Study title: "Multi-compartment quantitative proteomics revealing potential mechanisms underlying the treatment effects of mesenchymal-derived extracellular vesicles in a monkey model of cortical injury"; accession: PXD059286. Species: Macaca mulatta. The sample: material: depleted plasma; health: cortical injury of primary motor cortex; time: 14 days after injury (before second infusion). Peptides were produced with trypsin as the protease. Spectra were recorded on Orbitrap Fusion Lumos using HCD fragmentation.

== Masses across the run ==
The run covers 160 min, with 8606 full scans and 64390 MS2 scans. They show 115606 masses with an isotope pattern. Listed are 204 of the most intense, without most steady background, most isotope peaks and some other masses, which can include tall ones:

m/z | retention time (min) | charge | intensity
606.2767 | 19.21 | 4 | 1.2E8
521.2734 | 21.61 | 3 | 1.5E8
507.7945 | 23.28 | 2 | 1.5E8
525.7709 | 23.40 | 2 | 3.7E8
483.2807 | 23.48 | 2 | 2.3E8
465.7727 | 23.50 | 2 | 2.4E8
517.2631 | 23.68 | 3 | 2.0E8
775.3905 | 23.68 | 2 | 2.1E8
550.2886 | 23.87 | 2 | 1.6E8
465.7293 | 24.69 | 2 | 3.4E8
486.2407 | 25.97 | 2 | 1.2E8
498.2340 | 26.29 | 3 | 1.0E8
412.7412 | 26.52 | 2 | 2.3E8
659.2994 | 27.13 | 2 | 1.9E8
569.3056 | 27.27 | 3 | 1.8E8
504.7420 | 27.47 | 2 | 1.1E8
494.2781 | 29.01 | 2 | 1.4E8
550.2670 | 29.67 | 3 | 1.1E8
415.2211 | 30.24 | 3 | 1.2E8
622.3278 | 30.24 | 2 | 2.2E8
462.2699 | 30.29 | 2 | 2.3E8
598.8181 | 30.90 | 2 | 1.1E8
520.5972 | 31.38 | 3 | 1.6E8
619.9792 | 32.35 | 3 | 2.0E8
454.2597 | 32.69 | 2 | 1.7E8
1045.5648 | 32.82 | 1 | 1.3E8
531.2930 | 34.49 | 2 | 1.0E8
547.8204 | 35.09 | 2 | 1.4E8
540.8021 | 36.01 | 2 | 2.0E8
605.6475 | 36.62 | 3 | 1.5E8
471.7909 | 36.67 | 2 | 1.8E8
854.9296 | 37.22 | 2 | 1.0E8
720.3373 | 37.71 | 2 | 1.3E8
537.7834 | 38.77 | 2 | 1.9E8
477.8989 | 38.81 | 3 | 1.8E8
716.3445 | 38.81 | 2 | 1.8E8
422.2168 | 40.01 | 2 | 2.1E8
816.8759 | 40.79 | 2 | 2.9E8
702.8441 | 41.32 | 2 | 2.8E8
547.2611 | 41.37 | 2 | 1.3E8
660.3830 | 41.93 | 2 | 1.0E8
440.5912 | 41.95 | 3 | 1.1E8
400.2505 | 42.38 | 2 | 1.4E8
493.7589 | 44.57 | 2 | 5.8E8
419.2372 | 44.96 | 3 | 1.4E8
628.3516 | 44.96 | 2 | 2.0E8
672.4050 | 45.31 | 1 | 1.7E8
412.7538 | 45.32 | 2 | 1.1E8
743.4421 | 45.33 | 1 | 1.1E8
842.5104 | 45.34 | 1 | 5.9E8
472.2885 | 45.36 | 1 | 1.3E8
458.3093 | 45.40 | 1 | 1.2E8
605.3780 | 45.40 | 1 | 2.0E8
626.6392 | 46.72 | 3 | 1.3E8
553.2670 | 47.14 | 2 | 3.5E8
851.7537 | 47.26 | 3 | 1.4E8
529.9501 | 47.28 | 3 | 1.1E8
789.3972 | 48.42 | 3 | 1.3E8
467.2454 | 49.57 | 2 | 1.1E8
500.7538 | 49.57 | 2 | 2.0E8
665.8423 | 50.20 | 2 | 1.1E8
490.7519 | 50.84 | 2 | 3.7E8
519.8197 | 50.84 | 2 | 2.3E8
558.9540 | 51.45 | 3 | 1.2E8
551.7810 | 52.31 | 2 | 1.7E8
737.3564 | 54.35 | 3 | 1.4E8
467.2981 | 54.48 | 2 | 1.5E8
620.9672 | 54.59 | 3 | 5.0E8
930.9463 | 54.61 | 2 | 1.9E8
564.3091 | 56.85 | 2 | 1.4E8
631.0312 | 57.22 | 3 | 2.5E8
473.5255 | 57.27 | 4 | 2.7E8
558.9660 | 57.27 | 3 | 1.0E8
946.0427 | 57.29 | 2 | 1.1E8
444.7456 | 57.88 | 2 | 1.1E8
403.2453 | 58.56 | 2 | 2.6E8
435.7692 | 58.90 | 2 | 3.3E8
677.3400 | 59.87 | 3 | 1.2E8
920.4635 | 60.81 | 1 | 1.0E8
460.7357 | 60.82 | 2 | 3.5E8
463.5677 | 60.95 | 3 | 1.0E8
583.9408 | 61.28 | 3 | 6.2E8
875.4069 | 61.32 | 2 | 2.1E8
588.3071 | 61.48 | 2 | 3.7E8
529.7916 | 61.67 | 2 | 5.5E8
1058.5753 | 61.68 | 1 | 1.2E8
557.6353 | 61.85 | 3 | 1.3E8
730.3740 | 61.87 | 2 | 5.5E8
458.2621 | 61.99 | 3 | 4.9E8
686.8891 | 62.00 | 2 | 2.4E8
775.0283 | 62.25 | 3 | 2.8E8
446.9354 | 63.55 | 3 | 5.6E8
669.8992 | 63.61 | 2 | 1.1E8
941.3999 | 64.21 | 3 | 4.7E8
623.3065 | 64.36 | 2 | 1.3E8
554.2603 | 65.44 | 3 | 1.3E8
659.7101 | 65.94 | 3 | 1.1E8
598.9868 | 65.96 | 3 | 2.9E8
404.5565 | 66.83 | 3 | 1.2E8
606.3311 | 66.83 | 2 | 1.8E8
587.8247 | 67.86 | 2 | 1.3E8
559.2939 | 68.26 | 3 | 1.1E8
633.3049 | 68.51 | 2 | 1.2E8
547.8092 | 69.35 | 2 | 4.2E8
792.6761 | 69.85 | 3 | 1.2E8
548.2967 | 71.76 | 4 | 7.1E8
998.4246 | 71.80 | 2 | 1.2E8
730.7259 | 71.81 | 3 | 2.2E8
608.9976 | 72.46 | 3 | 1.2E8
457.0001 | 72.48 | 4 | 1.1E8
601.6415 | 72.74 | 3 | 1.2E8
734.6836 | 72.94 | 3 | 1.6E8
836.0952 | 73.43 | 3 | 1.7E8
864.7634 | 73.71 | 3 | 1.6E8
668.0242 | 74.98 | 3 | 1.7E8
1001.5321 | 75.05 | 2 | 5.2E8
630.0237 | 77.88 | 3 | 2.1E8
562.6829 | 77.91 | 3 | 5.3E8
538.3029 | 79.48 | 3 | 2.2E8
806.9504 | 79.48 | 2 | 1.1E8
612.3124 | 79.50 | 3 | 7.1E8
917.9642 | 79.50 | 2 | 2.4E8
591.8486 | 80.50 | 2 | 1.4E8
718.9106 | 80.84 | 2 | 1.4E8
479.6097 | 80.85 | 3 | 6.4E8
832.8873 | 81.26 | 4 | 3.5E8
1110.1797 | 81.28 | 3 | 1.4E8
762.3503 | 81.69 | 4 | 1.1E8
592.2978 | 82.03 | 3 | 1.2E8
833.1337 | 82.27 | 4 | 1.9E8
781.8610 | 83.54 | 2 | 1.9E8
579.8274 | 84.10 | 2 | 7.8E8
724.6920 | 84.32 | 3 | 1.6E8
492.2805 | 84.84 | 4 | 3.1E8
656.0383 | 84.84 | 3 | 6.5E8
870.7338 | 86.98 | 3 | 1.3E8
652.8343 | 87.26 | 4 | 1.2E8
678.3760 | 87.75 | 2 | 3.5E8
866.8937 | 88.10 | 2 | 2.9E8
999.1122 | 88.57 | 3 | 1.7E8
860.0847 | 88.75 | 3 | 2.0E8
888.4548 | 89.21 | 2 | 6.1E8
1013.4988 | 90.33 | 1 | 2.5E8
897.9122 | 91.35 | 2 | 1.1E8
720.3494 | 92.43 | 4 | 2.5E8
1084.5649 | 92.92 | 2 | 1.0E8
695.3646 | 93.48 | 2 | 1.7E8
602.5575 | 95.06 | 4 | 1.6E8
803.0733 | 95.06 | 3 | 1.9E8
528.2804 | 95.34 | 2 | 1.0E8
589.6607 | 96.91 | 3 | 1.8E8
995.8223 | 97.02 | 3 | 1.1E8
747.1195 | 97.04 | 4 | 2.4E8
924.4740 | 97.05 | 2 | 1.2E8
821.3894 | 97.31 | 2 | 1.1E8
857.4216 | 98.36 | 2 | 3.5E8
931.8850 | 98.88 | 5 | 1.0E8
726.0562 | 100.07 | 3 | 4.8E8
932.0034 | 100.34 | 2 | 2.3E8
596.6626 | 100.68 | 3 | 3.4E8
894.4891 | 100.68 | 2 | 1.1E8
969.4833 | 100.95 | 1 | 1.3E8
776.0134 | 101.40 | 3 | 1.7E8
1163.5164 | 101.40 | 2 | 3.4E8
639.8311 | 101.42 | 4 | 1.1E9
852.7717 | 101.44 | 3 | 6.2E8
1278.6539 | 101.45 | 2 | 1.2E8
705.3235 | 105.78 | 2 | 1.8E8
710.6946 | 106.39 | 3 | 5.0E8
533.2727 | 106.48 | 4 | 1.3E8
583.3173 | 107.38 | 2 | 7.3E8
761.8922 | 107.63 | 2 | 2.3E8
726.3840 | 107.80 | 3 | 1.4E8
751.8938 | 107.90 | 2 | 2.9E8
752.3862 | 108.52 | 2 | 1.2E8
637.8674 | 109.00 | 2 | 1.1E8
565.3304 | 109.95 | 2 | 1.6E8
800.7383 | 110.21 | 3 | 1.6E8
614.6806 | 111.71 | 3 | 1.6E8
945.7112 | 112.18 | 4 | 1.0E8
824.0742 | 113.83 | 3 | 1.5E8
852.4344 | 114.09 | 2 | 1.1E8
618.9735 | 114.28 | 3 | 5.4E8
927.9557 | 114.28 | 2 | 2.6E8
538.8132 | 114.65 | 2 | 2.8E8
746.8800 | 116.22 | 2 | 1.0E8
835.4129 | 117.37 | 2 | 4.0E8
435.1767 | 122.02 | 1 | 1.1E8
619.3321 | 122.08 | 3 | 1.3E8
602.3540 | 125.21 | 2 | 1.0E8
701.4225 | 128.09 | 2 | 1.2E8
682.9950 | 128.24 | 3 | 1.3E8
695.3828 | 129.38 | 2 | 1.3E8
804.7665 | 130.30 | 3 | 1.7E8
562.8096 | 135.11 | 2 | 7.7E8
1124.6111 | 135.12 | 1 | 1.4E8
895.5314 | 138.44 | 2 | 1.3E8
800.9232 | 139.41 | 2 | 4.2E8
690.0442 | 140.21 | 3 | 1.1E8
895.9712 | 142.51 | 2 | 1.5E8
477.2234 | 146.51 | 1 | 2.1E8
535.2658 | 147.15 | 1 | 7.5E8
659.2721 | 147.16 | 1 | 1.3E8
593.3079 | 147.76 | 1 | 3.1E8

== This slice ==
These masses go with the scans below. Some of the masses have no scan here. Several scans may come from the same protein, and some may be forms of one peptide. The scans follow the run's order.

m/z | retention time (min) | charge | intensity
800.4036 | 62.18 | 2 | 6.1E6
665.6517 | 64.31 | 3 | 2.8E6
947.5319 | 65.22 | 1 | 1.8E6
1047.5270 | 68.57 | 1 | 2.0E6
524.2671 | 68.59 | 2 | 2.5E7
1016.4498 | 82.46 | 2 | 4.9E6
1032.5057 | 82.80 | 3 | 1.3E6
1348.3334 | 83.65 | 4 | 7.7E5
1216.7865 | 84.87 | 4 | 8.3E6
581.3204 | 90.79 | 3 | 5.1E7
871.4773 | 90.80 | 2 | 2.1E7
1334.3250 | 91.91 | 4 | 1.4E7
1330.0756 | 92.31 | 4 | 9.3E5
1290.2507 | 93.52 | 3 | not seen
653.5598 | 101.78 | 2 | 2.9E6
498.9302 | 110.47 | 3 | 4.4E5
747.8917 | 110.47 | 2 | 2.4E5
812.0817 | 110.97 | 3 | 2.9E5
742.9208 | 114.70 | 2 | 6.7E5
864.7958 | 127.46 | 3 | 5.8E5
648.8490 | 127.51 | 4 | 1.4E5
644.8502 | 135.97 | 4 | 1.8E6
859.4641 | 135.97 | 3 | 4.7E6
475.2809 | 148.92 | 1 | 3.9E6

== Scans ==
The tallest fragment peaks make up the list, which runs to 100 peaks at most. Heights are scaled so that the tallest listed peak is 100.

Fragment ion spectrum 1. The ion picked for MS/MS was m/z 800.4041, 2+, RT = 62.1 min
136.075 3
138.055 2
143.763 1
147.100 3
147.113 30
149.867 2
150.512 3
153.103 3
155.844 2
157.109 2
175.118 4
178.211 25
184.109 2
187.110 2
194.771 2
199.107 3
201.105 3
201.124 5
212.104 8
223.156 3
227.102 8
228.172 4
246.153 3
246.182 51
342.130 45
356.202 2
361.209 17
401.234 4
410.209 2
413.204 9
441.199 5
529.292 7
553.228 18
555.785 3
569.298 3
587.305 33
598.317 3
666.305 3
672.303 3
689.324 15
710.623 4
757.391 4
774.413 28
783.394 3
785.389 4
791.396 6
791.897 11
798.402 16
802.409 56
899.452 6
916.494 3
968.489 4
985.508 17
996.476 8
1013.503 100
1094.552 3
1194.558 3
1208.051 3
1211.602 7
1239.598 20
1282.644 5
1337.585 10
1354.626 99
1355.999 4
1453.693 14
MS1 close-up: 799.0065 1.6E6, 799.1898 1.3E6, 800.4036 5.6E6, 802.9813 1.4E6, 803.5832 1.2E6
Sequences that fit:
1. RLMQC[+57.0215]LPNPEDVK - 99%
From: C4b-binding protein alpha chain (EGK_01711, G7MEQ0)
Labelled peaks: {"1013.50": "b8", "1354.63": "b11", "802.41": "b6", "246.18": "y2", "342.13": "int PED", "587.31": "y5", "147.11": "y1", "774.41": "a6", "1239.60": "b10", "553.23": "int PNPED", "361.21": "y3", "985.51": "a8", "798.40": "y7", "689.32": "b5", "1453.69": "b12", "791.90": "precursor-NH3^2", "227.10": "int PE", "212.10": "int PN", "996.48": "b8-NH3", "1211.60": "a10", "529.29": "b4", "899.45": "b7", "791.40": "precursor-H2O^2", "441.20": "int PEDV", "228.17": "y2-H2O", "401.23": "b3", "199.11": "int PE-CO", "672.30": "b5-NH3", "569.30": "y5-H2O", "555.79": "b9^2", "184.11": "int PN-CO"}

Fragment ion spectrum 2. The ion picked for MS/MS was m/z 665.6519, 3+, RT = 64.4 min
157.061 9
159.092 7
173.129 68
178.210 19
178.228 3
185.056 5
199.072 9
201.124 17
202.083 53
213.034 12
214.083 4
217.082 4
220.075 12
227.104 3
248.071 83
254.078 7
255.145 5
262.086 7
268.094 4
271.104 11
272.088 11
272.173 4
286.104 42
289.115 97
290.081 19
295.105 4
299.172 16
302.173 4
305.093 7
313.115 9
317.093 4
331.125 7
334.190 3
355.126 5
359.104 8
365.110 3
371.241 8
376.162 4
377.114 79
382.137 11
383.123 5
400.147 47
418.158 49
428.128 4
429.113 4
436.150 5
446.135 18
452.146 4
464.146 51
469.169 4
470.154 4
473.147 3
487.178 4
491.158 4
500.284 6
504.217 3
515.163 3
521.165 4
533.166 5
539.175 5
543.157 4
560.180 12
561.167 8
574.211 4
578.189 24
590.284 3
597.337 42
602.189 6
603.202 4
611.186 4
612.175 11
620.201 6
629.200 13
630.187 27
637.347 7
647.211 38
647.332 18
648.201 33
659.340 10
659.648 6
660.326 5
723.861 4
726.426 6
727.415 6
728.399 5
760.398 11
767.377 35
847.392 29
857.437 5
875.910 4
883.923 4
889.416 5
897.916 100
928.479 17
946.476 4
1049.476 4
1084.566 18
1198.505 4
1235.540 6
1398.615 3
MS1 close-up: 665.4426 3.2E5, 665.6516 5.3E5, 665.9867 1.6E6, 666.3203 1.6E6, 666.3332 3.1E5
Sequences that fit:
1. SITC[+57.0215]SENRTWYPEVPR - 99%
From: C4b-binding protein alpha chain (EGK_01711, G7MEQ0)
Labelled peaks: {"897.92": "y14^2", "377.11": "int C[+57.0215]SE", "173.13": "a2", "597.34": "y5", "767.38": "y12^2", "847.39": "y13^2", "201.12": "b2", "299.17": "y5^2", "760.40": "y6", "659.34": "y10^2", "313.12": "int SEN-H2O", "359.10": "int C[+57.0215]SE-H2O", "371.24": "y3", "159.09": "immonium W", "331.13": "int SEN", "659.65": "precursor-H2O^3", "500.28": "y4", "1235.54": "b10", "255.15": "y2-NH3", "272.17": "y2", "302.17": "b3", "723.86": "y11^2", "491.16": "int C[+57.0215]SEN", "1049.48": "b9", "946.48": "y7", "1398.62": "b11"}
Another precursor seems to contribute: SC[+57.0215]GVAEYGVYVK [z=2] - b2 248.07, b3 305.09, y6 728.40, y7 857.44, y8 928.48, y10 1084.57

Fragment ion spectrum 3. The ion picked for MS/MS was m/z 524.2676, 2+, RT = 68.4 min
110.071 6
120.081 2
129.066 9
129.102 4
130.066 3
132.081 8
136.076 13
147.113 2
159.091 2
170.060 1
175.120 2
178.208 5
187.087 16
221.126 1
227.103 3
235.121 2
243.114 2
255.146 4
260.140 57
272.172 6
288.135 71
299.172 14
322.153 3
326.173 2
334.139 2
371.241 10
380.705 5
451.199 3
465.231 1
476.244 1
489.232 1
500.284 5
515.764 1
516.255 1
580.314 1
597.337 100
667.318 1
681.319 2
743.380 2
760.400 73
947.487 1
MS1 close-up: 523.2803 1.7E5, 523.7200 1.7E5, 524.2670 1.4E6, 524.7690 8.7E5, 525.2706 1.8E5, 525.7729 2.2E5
Relative to scan 2, this peptide measures about 947.41 Da lighter. The peaks in common include scan 2's y2, y3, y4, y5, y5^2 and y6. Moved by the same mass: that scan's b10 to 288.14 (b2 here), b11 to 451.20 (b3 here).
Sequences that fit:
1. TWYPEVPR - 99%
From: C4b-binding protein alpha chain (EGK_01711, G7MEQ0)
Labelled peaks: {"597.34": "y5", "760.40": "y6", "288.14": "b2", "260.14": "a2", "299.17": "y5^2", "136.08": "immonium Y", "371.24": "y3", "272.17": "y2", "380.71": "y6^2", "500.28": "y4", "255.15": "y2-NH3", "451.20": "b3", "227.10": "int PE", "743.38": "y6-NH3", "175.12": "y1", "326.17": "int PEV", "159.09": "immonium W", "580.31": "y5-NH3", "489.23": "int YPEV", "465.23": "y7-NH3^2"}

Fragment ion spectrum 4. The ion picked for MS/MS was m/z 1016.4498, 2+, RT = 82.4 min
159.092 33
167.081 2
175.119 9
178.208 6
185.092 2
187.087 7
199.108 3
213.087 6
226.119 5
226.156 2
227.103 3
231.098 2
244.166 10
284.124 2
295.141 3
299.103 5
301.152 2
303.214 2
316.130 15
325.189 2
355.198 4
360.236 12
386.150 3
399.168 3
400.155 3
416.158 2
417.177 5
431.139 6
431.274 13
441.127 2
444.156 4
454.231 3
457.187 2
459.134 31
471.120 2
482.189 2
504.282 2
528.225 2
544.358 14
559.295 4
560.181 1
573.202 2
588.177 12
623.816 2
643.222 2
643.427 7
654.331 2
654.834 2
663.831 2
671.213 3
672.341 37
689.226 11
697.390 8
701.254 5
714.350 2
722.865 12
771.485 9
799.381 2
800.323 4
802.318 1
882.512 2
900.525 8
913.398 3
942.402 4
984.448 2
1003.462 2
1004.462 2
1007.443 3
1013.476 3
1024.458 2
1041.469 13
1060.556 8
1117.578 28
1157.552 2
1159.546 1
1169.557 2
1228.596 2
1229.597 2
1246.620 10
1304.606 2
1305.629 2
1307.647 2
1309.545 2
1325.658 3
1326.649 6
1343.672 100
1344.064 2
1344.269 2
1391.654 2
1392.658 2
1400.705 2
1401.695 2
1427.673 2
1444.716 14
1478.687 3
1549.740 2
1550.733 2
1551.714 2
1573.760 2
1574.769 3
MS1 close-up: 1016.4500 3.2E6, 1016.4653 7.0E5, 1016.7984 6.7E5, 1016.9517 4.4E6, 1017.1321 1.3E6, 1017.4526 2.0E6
Sequences that fit:
1. C[+39.9949]EWETPEGC[+57.0215]EQVLAGKR - 70%
From: C4b-binding protein alpha chain (EGK_01711, G7MEQ0), if the peptide is right
Labelled peaks: {"1343.67": "y12", "672.34": "y12^2", "159.09": "immonium W", "459.13": "b3", "1117.58": "y10", "316.13": "int EW", "544.36": "y5", "1444.72": "y13", "431.27": "y4", "722.87": "y13^2", "360.24": "y3", "588.18": "b4", "689.23": "b5", "1246.62": "y11", "771.49": "y7", "175.12": "y1", "1060.56": "y9", "900.53": "y8", "643.43": "y6", "1326.65": "y12-NH3", "431.14": "a3", "213.09": "int ET-H2O", "701.25": "int PEGC[+57.0215]EQ", "417.18": "int WET", "444.16": "int PEGC[+57.0215]", "559.30": "y10^2", "227.10": "int PE", "199.11": "int TP", "1007.44": "precursor-H2O^2", "1325.66": "y12-H2O", "399.17": "int WET-H2O", "1574.77": "y14+i", "671.21": "b5-H2O", "231.10": "int ET", "284.12": "int PEG", "663.83": "y12-NH3^2", "1573.76": "y14", "1229.60": "y11-NH3", "623.82": "y11^2", "573.20": "int PEGC[+57.0215]E", "882.51": "y8-H2O", "441.13": "b3-H2O", "303.21": "y2", "714.35": "y13-NH3^2", "560.18": "a4"}

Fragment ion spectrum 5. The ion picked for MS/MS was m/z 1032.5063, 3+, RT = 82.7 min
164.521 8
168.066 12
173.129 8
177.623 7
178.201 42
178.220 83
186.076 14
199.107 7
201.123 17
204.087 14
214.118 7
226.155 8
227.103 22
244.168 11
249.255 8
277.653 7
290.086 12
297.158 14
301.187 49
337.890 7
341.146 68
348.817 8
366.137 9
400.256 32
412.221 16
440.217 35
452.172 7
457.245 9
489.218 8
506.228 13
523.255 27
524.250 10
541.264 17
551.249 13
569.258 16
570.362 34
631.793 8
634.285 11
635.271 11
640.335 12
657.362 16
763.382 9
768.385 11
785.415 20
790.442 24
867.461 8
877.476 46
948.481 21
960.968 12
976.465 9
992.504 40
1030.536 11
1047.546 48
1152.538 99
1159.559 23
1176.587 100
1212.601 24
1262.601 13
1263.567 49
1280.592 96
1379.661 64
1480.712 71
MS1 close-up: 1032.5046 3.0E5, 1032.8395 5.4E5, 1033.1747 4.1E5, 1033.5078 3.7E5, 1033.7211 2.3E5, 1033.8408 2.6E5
Sequences that fit:
1. LSVDKNQYVEPENVTVQC[+57.0215]DSGYGIVGPK - 99%
From: C4b-binding protein alpha chain (EGK_01711, G7MEQ0)
Labelled peaks: {"1176.59": "b10", "1152.54": "y11", "1280.59": "y12", "1480.71": "y14", "341.15": "int PEN", "1379.66": "y13", "1263.57": "b22^2", "301.19": "y3", "1047.55": "b9", "877.48": "y9", "992.50": "y10", "440.22": "int PENV", "570.36": "y6", "400.26": "y4", "790.44": "y8", "1159.56": "b10-NH3", "227.10": "int EP", "948.48": "b8", "785.42": "b7", "201.12": "b2", "541.26": "int PENVT", "657.36": "b6", "640.34": "b6-NH3", "768.39": "b7-NH3", "244.17": "y2", "631.79": "y12-H2O^2", "173.13": "a2", "226.16": "y2-H2O", "199.11": "int EP-CO", "214.12": "int NV"}

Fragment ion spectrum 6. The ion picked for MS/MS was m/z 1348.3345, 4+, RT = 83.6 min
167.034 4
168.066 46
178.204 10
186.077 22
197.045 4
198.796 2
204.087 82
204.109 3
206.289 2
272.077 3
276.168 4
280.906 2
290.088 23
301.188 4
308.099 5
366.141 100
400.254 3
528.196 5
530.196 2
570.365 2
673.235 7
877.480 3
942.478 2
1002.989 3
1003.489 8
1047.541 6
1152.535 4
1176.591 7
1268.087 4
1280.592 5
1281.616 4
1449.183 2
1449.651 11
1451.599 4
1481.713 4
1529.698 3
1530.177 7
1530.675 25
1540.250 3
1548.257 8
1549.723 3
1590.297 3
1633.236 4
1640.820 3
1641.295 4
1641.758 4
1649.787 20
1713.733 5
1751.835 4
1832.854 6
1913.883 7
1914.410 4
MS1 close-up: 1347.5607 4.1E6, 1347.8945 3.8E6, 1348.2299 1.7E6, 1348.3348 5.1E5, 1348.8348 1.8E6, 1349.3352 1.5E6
Sequences that fit:
1. LSVDKNQYVEPEN[+2294.8041]VTVQC[+57.0215]DSGYGIVGPK - 90%
From: C4b-binding protein alpha chain (EGK_01711, G7MEQ0)
Labelled peaks: {"366.14": "oxonium HexHexNAc", "204.09": "oxonium HexNAc", "168.07": "oxonium HexNAc-2H2O", "290.09": "oxonium NeuGc-H2O", "186.08": "oxonium HexNAc-H2O", "1649.79": "Y1^2", "1548.26": "Y0^2", "1176.59": "b10", "1047.54": "b9", "308.10": "oxonium NeuGc", "1280.59": "y12", "528.20": "oxonium Hex2HexNAc", "301.19": "y3", "1268.09": "y23-H2O^2", "1152.54": "y11", "877.48": "y9", "400.25": "y4", "570.37": "y6"}

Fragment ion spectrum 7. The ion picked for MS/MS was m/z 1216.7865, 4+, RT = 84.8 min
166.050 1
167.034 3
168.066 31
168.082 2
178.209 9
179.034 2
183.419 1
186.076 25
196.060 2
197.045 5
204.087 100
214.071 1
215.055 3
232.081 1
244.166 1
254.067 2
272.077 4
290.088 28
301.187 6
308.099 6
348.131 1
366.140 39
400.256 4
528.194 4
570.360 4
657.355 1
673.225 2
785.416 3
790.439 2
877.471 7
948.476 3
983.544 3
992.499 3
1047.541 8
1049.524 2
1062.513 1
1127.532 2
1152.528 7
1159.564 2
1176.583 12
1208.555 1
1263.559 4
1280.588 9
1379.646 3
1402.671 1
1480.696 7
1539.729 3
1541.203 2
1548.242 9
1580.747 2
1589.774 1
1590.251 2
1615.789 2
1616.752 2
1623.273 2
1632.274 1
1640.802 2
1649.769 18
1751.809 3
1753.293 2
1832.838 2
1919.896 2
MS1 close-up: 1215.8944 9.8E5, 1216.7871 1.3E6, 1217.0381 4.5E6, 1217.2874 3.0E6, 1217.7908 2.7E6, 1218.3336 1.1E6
Sequences that fit:
1. LSVDKNQYVEPEN[+1767.6191]VTVQC[+57.0215]DSGYGIVGPK isolated at M+1 - 90%
From: C4b-binding protein alpha chain (EGK_01711, G7MEQ0)
Labelled peaks: {"204.09": "oxonium HexNAc", "366.14": "oxonium HexHexNAc", "168.07": "oxonium HexNAc-2H2O", "290.09": "oxonium NeuGc-H2O", "186.08": "oxonium HexNAc-H2O", "1649.77": "Y1^2", "1176.58": "b10", "1280.59": "y12", "1548.24": "Y0^2", "1047.54": "b9", "1480.70": "y14", "877.47": "y9", "1152.53": "y11", "301.19": "y3", "308.10": "oxonium NeuGc", "528.19": "oxonium Hex2HexNAc", "1263.56": "b22^2", "570.36": "y6", "400.26": "y4", "1379.65": "y13", "992.50": "y10", "785.42": "b7", "948.48": "b8", "1159.56": "b10-NH3", "1919.90": "y18", "790.44": "y8", "1615.79": "b14", "244.17": "y2", "657.36": "b6", "1402.67": "b12"}

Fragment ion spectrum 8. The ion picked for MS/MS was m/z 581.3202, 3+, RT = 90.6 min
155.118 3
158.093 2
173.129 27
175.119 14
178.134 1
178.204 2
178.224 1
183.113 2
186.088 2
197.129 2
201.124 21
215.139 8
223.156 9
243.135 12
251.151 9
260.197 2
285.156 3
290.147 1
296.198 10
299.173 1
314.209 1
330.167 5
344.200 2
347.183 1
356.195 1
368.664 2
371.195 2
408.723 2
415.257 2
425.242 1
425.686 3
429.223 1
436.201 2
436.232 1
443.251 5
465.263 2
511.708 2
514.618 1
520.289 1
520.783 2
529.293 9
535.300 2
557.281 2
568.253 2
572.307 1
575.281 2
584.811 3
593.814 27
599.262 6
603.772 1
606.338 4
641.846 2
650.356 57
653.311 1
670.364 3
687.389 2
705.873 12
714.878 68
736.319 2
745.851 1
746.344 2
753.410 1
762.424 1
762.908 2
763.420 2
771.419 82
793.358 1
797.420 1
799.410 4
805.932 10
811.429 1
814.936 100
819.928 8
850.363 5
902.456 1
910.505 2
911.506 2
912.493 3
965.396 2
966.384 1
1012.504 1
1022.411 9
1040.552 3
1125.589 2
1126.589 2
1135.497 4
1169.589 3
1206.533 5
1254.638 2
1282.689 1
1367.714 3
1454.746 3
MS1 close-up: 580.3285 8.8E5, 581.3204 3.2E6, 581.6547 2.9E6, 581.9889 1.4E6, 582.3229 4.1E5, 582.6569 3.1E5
Sequences that fit:
1. LSLEIEQLELQRDR - 99%
From: C4b-binding protein alpha chain (EGK_01711, G7MEQ0)
Labelled peaks: {"814.94": "y13^2", "771.42": "y12^2", "714.88": "y11^2", "650.36": "y10^2", "593.81": "y9^2", "173.13": "a2", "201.12": "b2", "175.12": "y1", "243.14": "int LE", "705.87": "y11-H2O^2", "805.93": "y13-H2O^2", "296.20": "b3-H2O", "529.29": "y8^2", "215.14": "int LE-CO", "330.17": "int SLE", "443.25": "b4", "799.41": "y6-NH3", "912.49": "y7-NH3", "1169.59": "y9-NH3", "670.36": "y5-NH3", "1040.55": "y8-NH3", "584.81": "y9-H2O^2", "557.28": "y4-NH3", "911.51": "y7-H2O", "183.11": "b2-H2O", "687.39": "y5", "465.26": "y7^2", "520.78": "y8-NH3^2", "415.26": "a4", "762.91": "y12-NH3^2", "371.20": "int IEQ", "344.20": "y5^2", "158.09": "y1-NH3", "641.85": "y10-NH3^2", "408.72": "y6^2", "425.24": "b4-H2O", "520.29": "y8-H2O^2", "429.22": "y3-NH3", "514.62": "y12^3", "314.21": "b3", "290.15": "y2", "1282.69": "y10-NH3"}

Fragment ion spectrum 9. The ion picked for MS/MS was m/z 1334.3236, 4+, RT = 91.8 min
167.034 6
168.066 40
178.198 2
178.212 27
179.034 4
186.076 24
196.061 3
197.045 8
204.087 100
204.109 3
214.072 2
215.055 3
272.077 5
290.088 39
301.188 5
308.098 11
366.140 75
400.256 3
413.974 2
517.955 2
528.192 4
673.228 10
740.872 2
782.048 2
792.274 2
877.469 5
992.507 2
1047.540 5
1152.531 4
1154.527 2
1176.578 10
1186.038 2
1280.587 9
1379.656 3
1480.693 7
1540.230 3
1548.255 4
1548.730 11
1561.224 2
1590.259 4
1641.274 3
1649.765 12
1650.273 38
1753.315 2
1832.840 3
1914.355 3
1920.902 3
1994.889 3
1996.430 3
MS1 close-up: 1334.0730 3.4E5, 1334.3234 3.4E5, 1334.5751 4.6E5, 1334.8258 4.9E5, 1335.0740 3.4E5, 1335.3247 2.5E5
Sequences that fit:
1. LSVDKNQYVEPEN[+2236.7623]VTVQC[+57.0215]DSGYGIVGPK isolated at M+2 - 90%
From: C4b-binding protein alpha chain (EGK_01711, G7MEQ0)
Labelled peaks: {"204.09": "oxonium HexNAc", "366.14": "oxonium HexHexNAc", "168.07": "oxonium HexNAc-2H2O", "290.09": "oxonium NeuGc-H2O", "1650.27": "Y1^2+i", "186.08": "oxonium HexNAc-H2O", "1649.77": "Y1^2", "308.10": "oxonium NeuGc", "1176.58": "b10", "1280.59": "y12", "1480.69": "y14", "301.19": "y3", "877.47": "y9", "1047.54": "b9", "1152.53": "y11", "528.19": "oxonium Hex2HexNAc", "1548.26": "Y0^2", "1379.66": "y13", "400.26": "y4", "740.87": "y14^2", "992.51": "y10"}

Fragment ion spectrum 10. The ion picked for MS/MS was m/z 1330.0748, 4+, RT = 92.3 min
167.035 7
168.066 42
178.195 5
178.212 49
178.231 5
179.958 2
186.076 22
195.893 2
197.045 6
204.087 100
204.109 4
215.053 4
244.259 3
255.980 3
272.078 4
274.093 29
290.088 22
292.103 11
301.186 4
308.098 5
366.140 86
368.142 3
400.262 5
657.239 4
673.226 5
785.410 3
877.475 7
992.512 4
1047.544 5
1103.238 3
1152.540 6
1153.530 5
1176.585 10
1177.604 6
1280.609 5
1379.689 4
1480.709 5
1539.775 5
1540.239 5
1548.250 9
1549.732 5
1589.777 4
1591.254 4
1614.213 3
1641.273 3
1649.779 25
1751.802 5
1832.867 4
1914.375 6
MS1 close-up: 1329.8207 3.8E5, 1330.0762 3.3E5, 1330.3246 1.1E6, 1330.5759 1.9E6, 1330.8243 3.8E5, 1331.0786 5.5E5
Sequences that fit:
1. LSVDKNQYVEPEN[+2220.7674]VTVQC[+57.0215]DSGYGIVGPK isolated at M+1 - 90%
From: C4b-binding protein alpha chain (EGK_01711, G7MEQ0)
Labelled peaks: {"204.09": "oxonium HexNAc", "366.14": "oxonium HexHexNAc", "168.07": "oxonium HexNAc-2H2O", "274.09": "oxonium NeuAc-H2O", "1649.78": "Y1^2", "186.08": "oxonium HexNAc-H2O", "290.09": "oxonium NeuGc-H2O", "292.10": "oxonium NeuAc", "1176.59": "b10", "1548.25": "Y0^2", "877.48": "y9", "1152.54": "y11", "308.10": "oxonium NeuGc", "1280.61": "y12", "1047.54": "b9", "400.26": "y4", "1153.53": "b20^2", "1480.71": "y14", "1379.69": "y13", "992.51": "y10", "657.24": "oxonium HexHexNAcNeuAc", "301.19": "y3", "785.41": "b7"}

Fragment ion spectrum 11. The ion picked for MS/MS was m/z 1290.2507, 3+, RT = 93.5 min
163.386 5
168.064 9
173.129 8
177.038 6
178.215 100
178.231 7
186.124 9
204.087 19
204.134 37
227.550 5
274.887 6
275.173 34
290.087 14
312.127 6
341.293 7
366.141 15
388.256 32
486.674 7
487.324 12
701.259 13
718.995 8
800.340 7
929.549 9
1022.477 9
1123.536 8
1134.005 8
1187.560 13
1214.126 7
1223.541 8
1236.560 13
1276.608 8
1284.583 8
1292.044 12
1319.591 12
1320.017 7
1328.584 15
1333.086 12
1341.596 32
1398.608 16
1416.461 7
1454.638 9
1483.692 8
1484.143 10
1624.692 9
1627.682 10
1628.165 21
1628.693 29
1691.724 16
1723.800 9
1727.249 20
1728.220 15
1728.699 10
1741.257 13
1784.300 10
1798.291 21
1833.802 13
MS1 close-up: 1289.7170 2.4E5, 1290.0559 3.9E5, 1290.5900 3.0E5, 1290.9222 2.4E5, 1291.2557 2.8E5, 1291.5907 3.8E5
Sequences that fit:
1. SITC[+57.0215]SENRTWYPEVPRC[+57.0215]EWETPEGC[+57.0215]EQVLAGK - 90%
From: C4b-binding protein alpha chain (EGK_01711, G7MEQ0)
Labelled peaks: {"204.13": "y2", "275.17": "y3", "1341.60": "b21^2", "388.26": "y4", "1398.61": "b11", "1691.72": "b27^2", "1187.56": "y11", "701.26": "int PEGC[+57.0215]EQ", "1741.26": "b28^2", "487.32": "y5", "1333.09": "b21-NH3^2", "1784.30": "y29^2", "1627.68": "b26^2", "186.12": "y2-H2O", "1624.69": "b13", "1723.80": "b14", "1454.64": "b23^2", "1284.58": "precursor-NH3^3", "1223.54": "y30^3", "173.13": "a2"}

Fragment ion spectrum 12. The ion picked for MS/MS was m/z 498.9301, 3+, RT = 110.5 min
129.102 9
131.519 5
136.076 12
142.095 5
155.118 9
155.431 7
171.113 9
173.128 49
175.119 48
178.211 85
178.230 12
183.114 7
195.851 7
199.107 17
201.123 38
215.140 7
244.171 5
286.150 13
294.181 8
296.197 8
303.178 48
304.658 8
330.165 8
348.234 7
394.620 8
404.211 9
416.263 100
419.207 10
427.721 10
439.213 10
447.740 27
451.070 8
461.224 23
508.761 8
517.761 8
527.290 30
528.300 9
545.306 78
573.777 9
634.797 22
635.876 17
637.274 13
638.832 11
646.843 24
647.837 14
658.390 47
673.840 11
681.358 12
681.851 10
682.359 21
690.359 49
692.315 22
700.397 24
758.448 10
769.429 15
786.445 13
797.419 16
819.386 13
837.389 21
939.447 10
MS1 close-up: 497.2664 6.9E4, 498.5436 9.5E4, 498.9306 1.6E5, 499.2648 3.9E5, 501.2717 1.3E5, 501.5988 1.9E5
Compared with scan 8, this peptide measures about 247.17 Da lighter. Recurring here: that scan's b2 and y1. Shifted by that mass, divided by the ion's charge: scan 8's y12^2 to 647.84 (y10^2 here).
Sequences that fit:
1. LSLEIEQLELQR with an aluminium ion in place of three protons (+23.958 Da); the site is not settled - 90%
From: C4b-binding protein alpha chain (EGK_01711, G7MEQ0)
Labelled peaks: {"416.26": "y3", "545.31": "y4", "173.13": "a2", "175.12": "y1", "303.18": "y2", "658.39": "y5", "201.12": "b2", "527.29": "y4-H2O", "461.22": "y7-H2O^2", "837.39": "b7", "769.43": "y6-NH3", "647.84": "y10^2", "286.15": "y2-NH3", "786.45": "y6", "819.39": "b7-H2O", "638.83": "y10-H2O^2", "939.45": "y7", "517.76": "y8-H2O^2", "296.20": "b3-H2O", "330.17": "int SLE", "183.11": "b2-H2O"}

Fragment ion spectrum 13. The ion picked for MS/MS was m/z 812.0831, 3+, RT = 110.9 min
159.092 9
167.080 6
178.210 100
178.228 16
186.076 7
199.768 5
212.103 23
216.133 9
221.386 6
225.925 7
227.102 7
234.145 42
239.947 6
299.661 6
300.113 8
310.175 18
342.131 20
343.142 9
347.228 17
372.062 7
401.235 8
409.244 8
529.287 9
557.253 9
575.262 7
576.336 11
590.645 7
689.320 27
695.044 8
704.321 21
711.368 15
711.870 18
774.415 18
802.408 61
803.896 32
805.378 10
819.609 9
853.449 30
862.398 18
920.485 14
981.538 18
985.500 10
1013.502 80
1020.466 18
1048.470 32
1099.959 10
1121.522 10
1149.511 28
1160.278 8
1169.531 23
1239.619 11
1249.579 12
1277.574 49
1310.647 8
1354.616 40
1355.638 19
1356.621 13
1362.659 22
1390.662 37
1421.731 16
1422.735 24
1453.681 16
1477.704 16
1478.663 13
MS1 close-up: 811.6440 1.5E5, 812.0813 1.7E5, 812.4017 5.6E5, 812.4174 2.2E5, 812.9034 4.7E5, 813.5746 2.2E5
Compared with scan 1, the neutral mass is about 834.43 Da heavier. Shared peaks include that scan's b3, b4, b5, b6, b8, b11 and b12. Moved by the same mass: that scan's y1 to 981.54 (y8 here), y5 to 1421.73 (y12 here).
Sequences that fit:
1. RLMQC[+57.0215]LPNPEDVKMALEVYK - 99%
From: C4b-binding protein alpha chain (EGK_01711, G7MEQ0)
Labelled peaks: {"1013.50": "b8", "802.41": "b6", "1354.62": "b11", "853.45": "y7", "689.32": "b5", "1422.74": "y12+i", "342.13": "int PED", "711.87": "y12^2+i", "981.54": "y8", "310.18": "y2", "1421.73": "y12", "1453.68": "b12", "711.37": "y12^2", "985.50": "a8", "529.29": "b4", "401.24": "b3", "409.24": "y3"}

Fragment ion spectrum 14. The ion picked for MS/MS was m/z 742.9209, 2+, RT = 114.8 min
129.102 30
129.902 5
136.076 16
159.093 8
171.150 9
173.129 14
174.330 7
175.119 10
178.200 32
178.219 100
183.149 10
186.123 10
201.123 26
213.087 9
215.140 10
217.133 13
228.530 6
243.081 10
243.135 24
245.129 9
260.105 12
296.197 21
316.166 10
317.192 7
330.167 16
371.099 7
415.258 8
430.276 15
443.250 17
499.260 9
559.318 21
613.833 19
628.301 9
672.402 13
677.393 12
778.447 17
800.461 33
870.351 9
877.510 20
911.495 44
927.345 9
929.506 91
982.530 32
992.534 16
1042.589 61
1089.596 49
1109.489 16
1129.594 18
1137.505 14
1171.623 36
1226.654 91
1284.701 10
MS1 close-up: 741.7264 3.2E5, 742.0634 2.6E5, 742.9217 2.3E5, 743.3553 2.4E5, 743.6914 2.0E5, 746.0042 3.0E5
Relative to scan 8, the neutral mass is about 257.11 Da lighter. Shared peaks include scan 8's b2 and b4. Shifted by that mass: that scan's y5 to 430.28 (y3 here).
Sequences that fit:
1. LSLEIEQLELQR[+14.0157] - 55%
From: C4b-binding protein alpha chain (EGK_01711, G7MEQ0), if the peptide is right
Labelled peaks: {"929.51": "y7", "1042.59": "y8", "911.50": "y7-H2O", "1171.62": "y9", "800.46": "y6", "201.12": "b2", "296.20": "b3-H2O", "559.32": "y4", "443.25": "b4", "330.17": "int SLE", "430.28": "y3", "173.13": "a2", "672.40": "y5", "1284.70": "y10", "317.19": "y2"}

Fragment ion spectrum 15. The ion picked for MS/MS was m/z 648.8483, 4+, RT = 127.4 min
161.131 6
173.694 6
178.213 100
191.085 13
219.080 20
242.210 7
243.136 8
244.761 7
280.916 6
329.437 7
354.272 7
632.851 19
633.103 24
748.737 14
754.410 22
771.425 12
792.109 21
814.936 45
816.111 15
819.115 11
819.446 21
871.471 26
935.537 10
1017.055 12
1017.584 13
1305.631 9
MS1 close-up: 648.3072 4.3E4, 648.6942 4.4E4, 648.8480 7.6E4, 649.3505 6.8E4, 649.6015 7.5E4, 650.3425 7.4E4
Sequences that fit:
1. M[+15.9949]ALEVYKLSLEIEQLELQRDR - 90%
From: C4b-binding protein alpha chain (EGK_01711, G7MEQ0)
Labelled peaks: {"814.94": "y13^2", "871.47": "y14^2", "633.10": "precursor-CH4SO^4+i", "754.41": "y18^3", "792.11": "y19^3", "219.08": "b2", "632.85": "precursor-CH4SO^4", "191.09": "a2", "1017.06": "y16^2", "771.43": "y12^2", "935.54": "y15^2"}

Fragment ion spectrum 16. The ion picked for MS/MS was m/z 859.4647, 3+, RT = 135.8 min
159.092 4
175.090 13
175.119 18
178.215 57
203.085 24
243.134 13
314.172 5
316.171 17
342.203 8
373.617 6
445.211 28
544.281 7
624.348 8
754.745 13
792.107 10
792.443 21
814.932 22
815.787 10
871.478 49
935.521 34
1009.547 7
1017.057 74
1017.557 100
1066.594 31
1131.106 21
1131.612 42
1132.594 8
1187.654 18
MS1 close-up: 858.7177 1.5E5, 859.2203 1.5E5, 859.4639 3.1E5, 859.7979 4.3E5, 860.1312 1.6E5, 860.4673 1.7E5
Against scan 15, this peptide measures about 15.99 Da lighter. Recurring here: that scan's y13^2, y14^2, y15^2, y16^2 and y19^3. Shifted by that mass: scan 15's b2 to 203.09.
Sequences that fit:
1. MALEVYKLSLEIEQLELQRDR - 90%
From: C4b-binding protein alpha chain (EGK_01711, G7MEQ0)
Labelled peaks: {"1017.56": "b9-H2O", "1017.06": "y16^2", "871.48": "y14^2", "1131.61": "b10-NH3", "935.52": "y15^2", "1066.59": "y17^2", "445.21": "b4", "203.09": "b2", "814.93": "y13^2", "1131.11": "y18^2", "792.44": "y19^3+i", "175.12": "y1", "1187.65": "y19^2", "316.17": "b3", "243.13": "int LE", "175.09": "a2", "815.79": "y20^3", "792.11": "y19^3", "342.20": "int LEV", "544.28": "b5", "314.17": "int ALE"}

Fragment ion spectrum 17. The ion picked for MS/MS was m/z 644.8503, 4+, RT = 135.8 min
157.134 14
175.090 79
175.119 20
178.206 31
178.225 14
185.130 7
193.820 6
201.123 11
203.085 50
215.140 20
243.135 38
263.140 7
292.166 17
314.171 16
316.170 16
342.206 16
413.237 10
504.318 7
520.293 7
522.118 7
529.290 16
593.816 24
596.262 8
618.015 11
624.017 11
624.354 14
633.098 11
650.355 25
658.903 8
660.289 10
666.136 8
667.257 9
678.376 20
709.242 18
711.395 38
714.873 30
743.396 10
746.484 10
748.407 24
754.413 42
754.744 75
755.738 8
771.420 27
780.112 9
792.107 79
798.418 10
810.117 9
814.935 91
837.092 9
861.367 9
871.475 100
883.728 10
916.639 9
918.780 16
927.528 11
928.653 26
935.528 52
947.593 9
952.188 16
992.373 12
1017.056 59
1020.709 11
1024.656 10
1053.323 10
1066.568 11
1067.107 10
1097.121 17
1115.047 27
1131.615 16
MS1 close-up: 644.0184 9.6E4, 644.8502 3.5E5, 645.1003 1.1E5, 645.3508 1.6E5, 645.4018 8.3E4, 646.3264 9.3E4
The same neutral mass as scan 16, at another charge and at about the same time. Shared peaks include that scan's b2, b3, y1, y13^2, y14^2, y15^2, y16^2 and y19^3.
Sequences that fit:
1. MALEVYKLSLEIEQLELQRDR - 99%
From: C4b-binding protein alpha chain (EGK_01711, G7MEQ0)
Labelled peaks: {"871.48": "y14^2", "814.94": "y13^2", "792.11": "y19^3", "175.09": "a2", "754.74": "y18^3+i", "1017.06": "y16^2", "935.53": "y15^2", "203.09": "b2", "754.41": "y18^3", "243.14": "int LE", "711.40": "y17^3", "714.87": "y11^2", "771.42": "y12^2", "650.36": "y10^2", "593.82": "y9^2", "175.12": "y1", "678.38": "y16^3", "215.14": "int LE-CO", "292.17": "int YK", "1131.62": "b10-NH3", "529.29": "y8^2", "316.17": "b3", "314.17": "int ALE", "157.13": "int AL-CO", "624.35": "y15^3+i", "201.12": "int LS", "624.02": "y15^3", "413.24": "int ALEV", "798.42": "y6-H2O", "263.14": "int VY", "504.32": "int VYKL", "520.29": "y8-H2O^2", "185.13": "int AL"}

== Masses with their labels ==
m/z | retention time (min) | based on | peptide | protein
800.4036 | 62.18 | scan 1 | RLMQC[+57.0215]LPNPEDVK | C4b-binding protein alpha chain (G7MEQ0)
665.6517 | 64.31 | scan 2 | SITC[+57.0215]SENRTWYPEVPR | C4b-binding protein alpha chain (G7MEQ0)
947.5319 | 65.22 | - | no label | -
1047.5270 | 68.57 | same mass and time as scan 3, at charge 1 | TWYPEVPR | C4b-binding protein alpha chain (G7MEQ0)
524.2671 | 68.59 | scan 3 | TWYPEVPR | C4b-binding protein alpha chain (G7MEQ0)
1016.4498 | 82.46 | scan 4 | C[+39.9949]EWETPEGC[+57.0215]EQVLAGKR (uncertain) | C4b-binding protein alpha chain (G7MEQ0), if the peptide is right
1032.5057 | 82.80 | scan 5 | LSVDKNQYVEPENVTVQC[+57.0215]DSGYGIVGPK | C4b-binding protein alpha chain (G7MEQ0)
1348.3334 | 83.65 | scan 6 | LSVDKNQYVEPEN[+2294.8041]VTVQC[+57.0215]DSGYGIVGPK | C4b-binding protein alpha chain (G7MEQ0)
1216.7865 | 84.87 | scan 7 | LSVDKNQYVEPEN[+1767.6191]VTVQC[+57.0215]DSGYGIVGPK isolated at M+1 | C4b-binding protein alpha chain (G7MEQ0)
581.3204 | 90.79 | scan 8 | LSLEIEQLELQRDR | C4b-binding protein alpha chain (G7MEQ0)
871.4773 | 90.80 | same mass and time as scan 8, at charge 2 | LSLEIEQLELQRDR | C4b-binding protein alpha chain (G7MEQ0)
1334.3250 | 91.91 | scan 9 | LSVDKNQYVEPEN[+2236.7623]VTVQC[+57.0215]DSGYGIVGPK isolated at M+2 | C4b-binding protein alpha chain (G7MEQ0)
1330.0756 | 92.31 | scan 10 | LSVDKNQYVEPEN[+2220.7674]VTVQC[+57.0215]DSGYGIVGPK isolated at M+1 | C4b-binding protein alpha chain (G7MEQ0)
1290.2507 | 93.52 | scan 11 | SITC[+57.0215]SENRTWYPEVPRC[+57.0215]EWETPEGC[+57.0215]EQVLAGK | C4b-binding protein alpha chain (G7MEQ0)
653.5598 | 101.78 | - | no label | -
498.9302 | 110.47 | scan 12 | LSLEIEQLELQR, carrying an aluminium ion in place of three protons (+23.958 Da) at an undetermined site | C4b-binding protein alpha chain (G7MEQ0)
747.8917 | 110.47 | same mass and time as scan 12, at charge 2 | LSLEIEQLELQR plus an aluminium ion in place of three protons (+23.958 Da), site not determined | C4b-binding protein alpha chain (G7MEQ0)
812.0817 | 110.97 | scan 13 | RLMQC[+57.0215]LPNPEDVKMALEVYK | C4b-binding protein alpha chain (G7MEQ0)
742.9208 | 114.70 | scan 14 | LSLEIEQLELQR[+14.0157] (uncertain) | C4b-binding protein alpha chain (G7MEQ0), if the peptide is right
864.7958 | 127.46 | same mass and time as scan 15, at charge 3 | M[+15.9949]ALEVYKLSLEIEQLELQRDR | C4b-binding protein alpha chain (G7MEQ0)
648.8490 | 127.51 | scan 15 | M[+15.9949]ALEVYKLSLEIEQLELQRDR | C4b-binding protein alpha chain (G7MEQ0)
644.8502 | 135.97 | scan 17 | MALEVYKLSLEIEQLELQRDR | C4b-binding protein alpha chain (G7MEQ0)
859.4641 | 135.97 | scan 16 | MALEVYKLSLEIEQLELQRDR | C4b-binding protein alpha chain (G7MEQ0)
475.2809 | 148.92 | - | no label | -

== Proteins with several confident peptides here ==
- Scans 1, 2, 3, 5, 6, 7, 8, 9, 10, 11, 12, 13, 15, 16 and 17: 9 peptides of C4b-binding protein alpha chain (EGK_01711, G7MEQ0). These scans cover residues 567-660 of its 670 residues. Scans 4 and 14 may belong here too.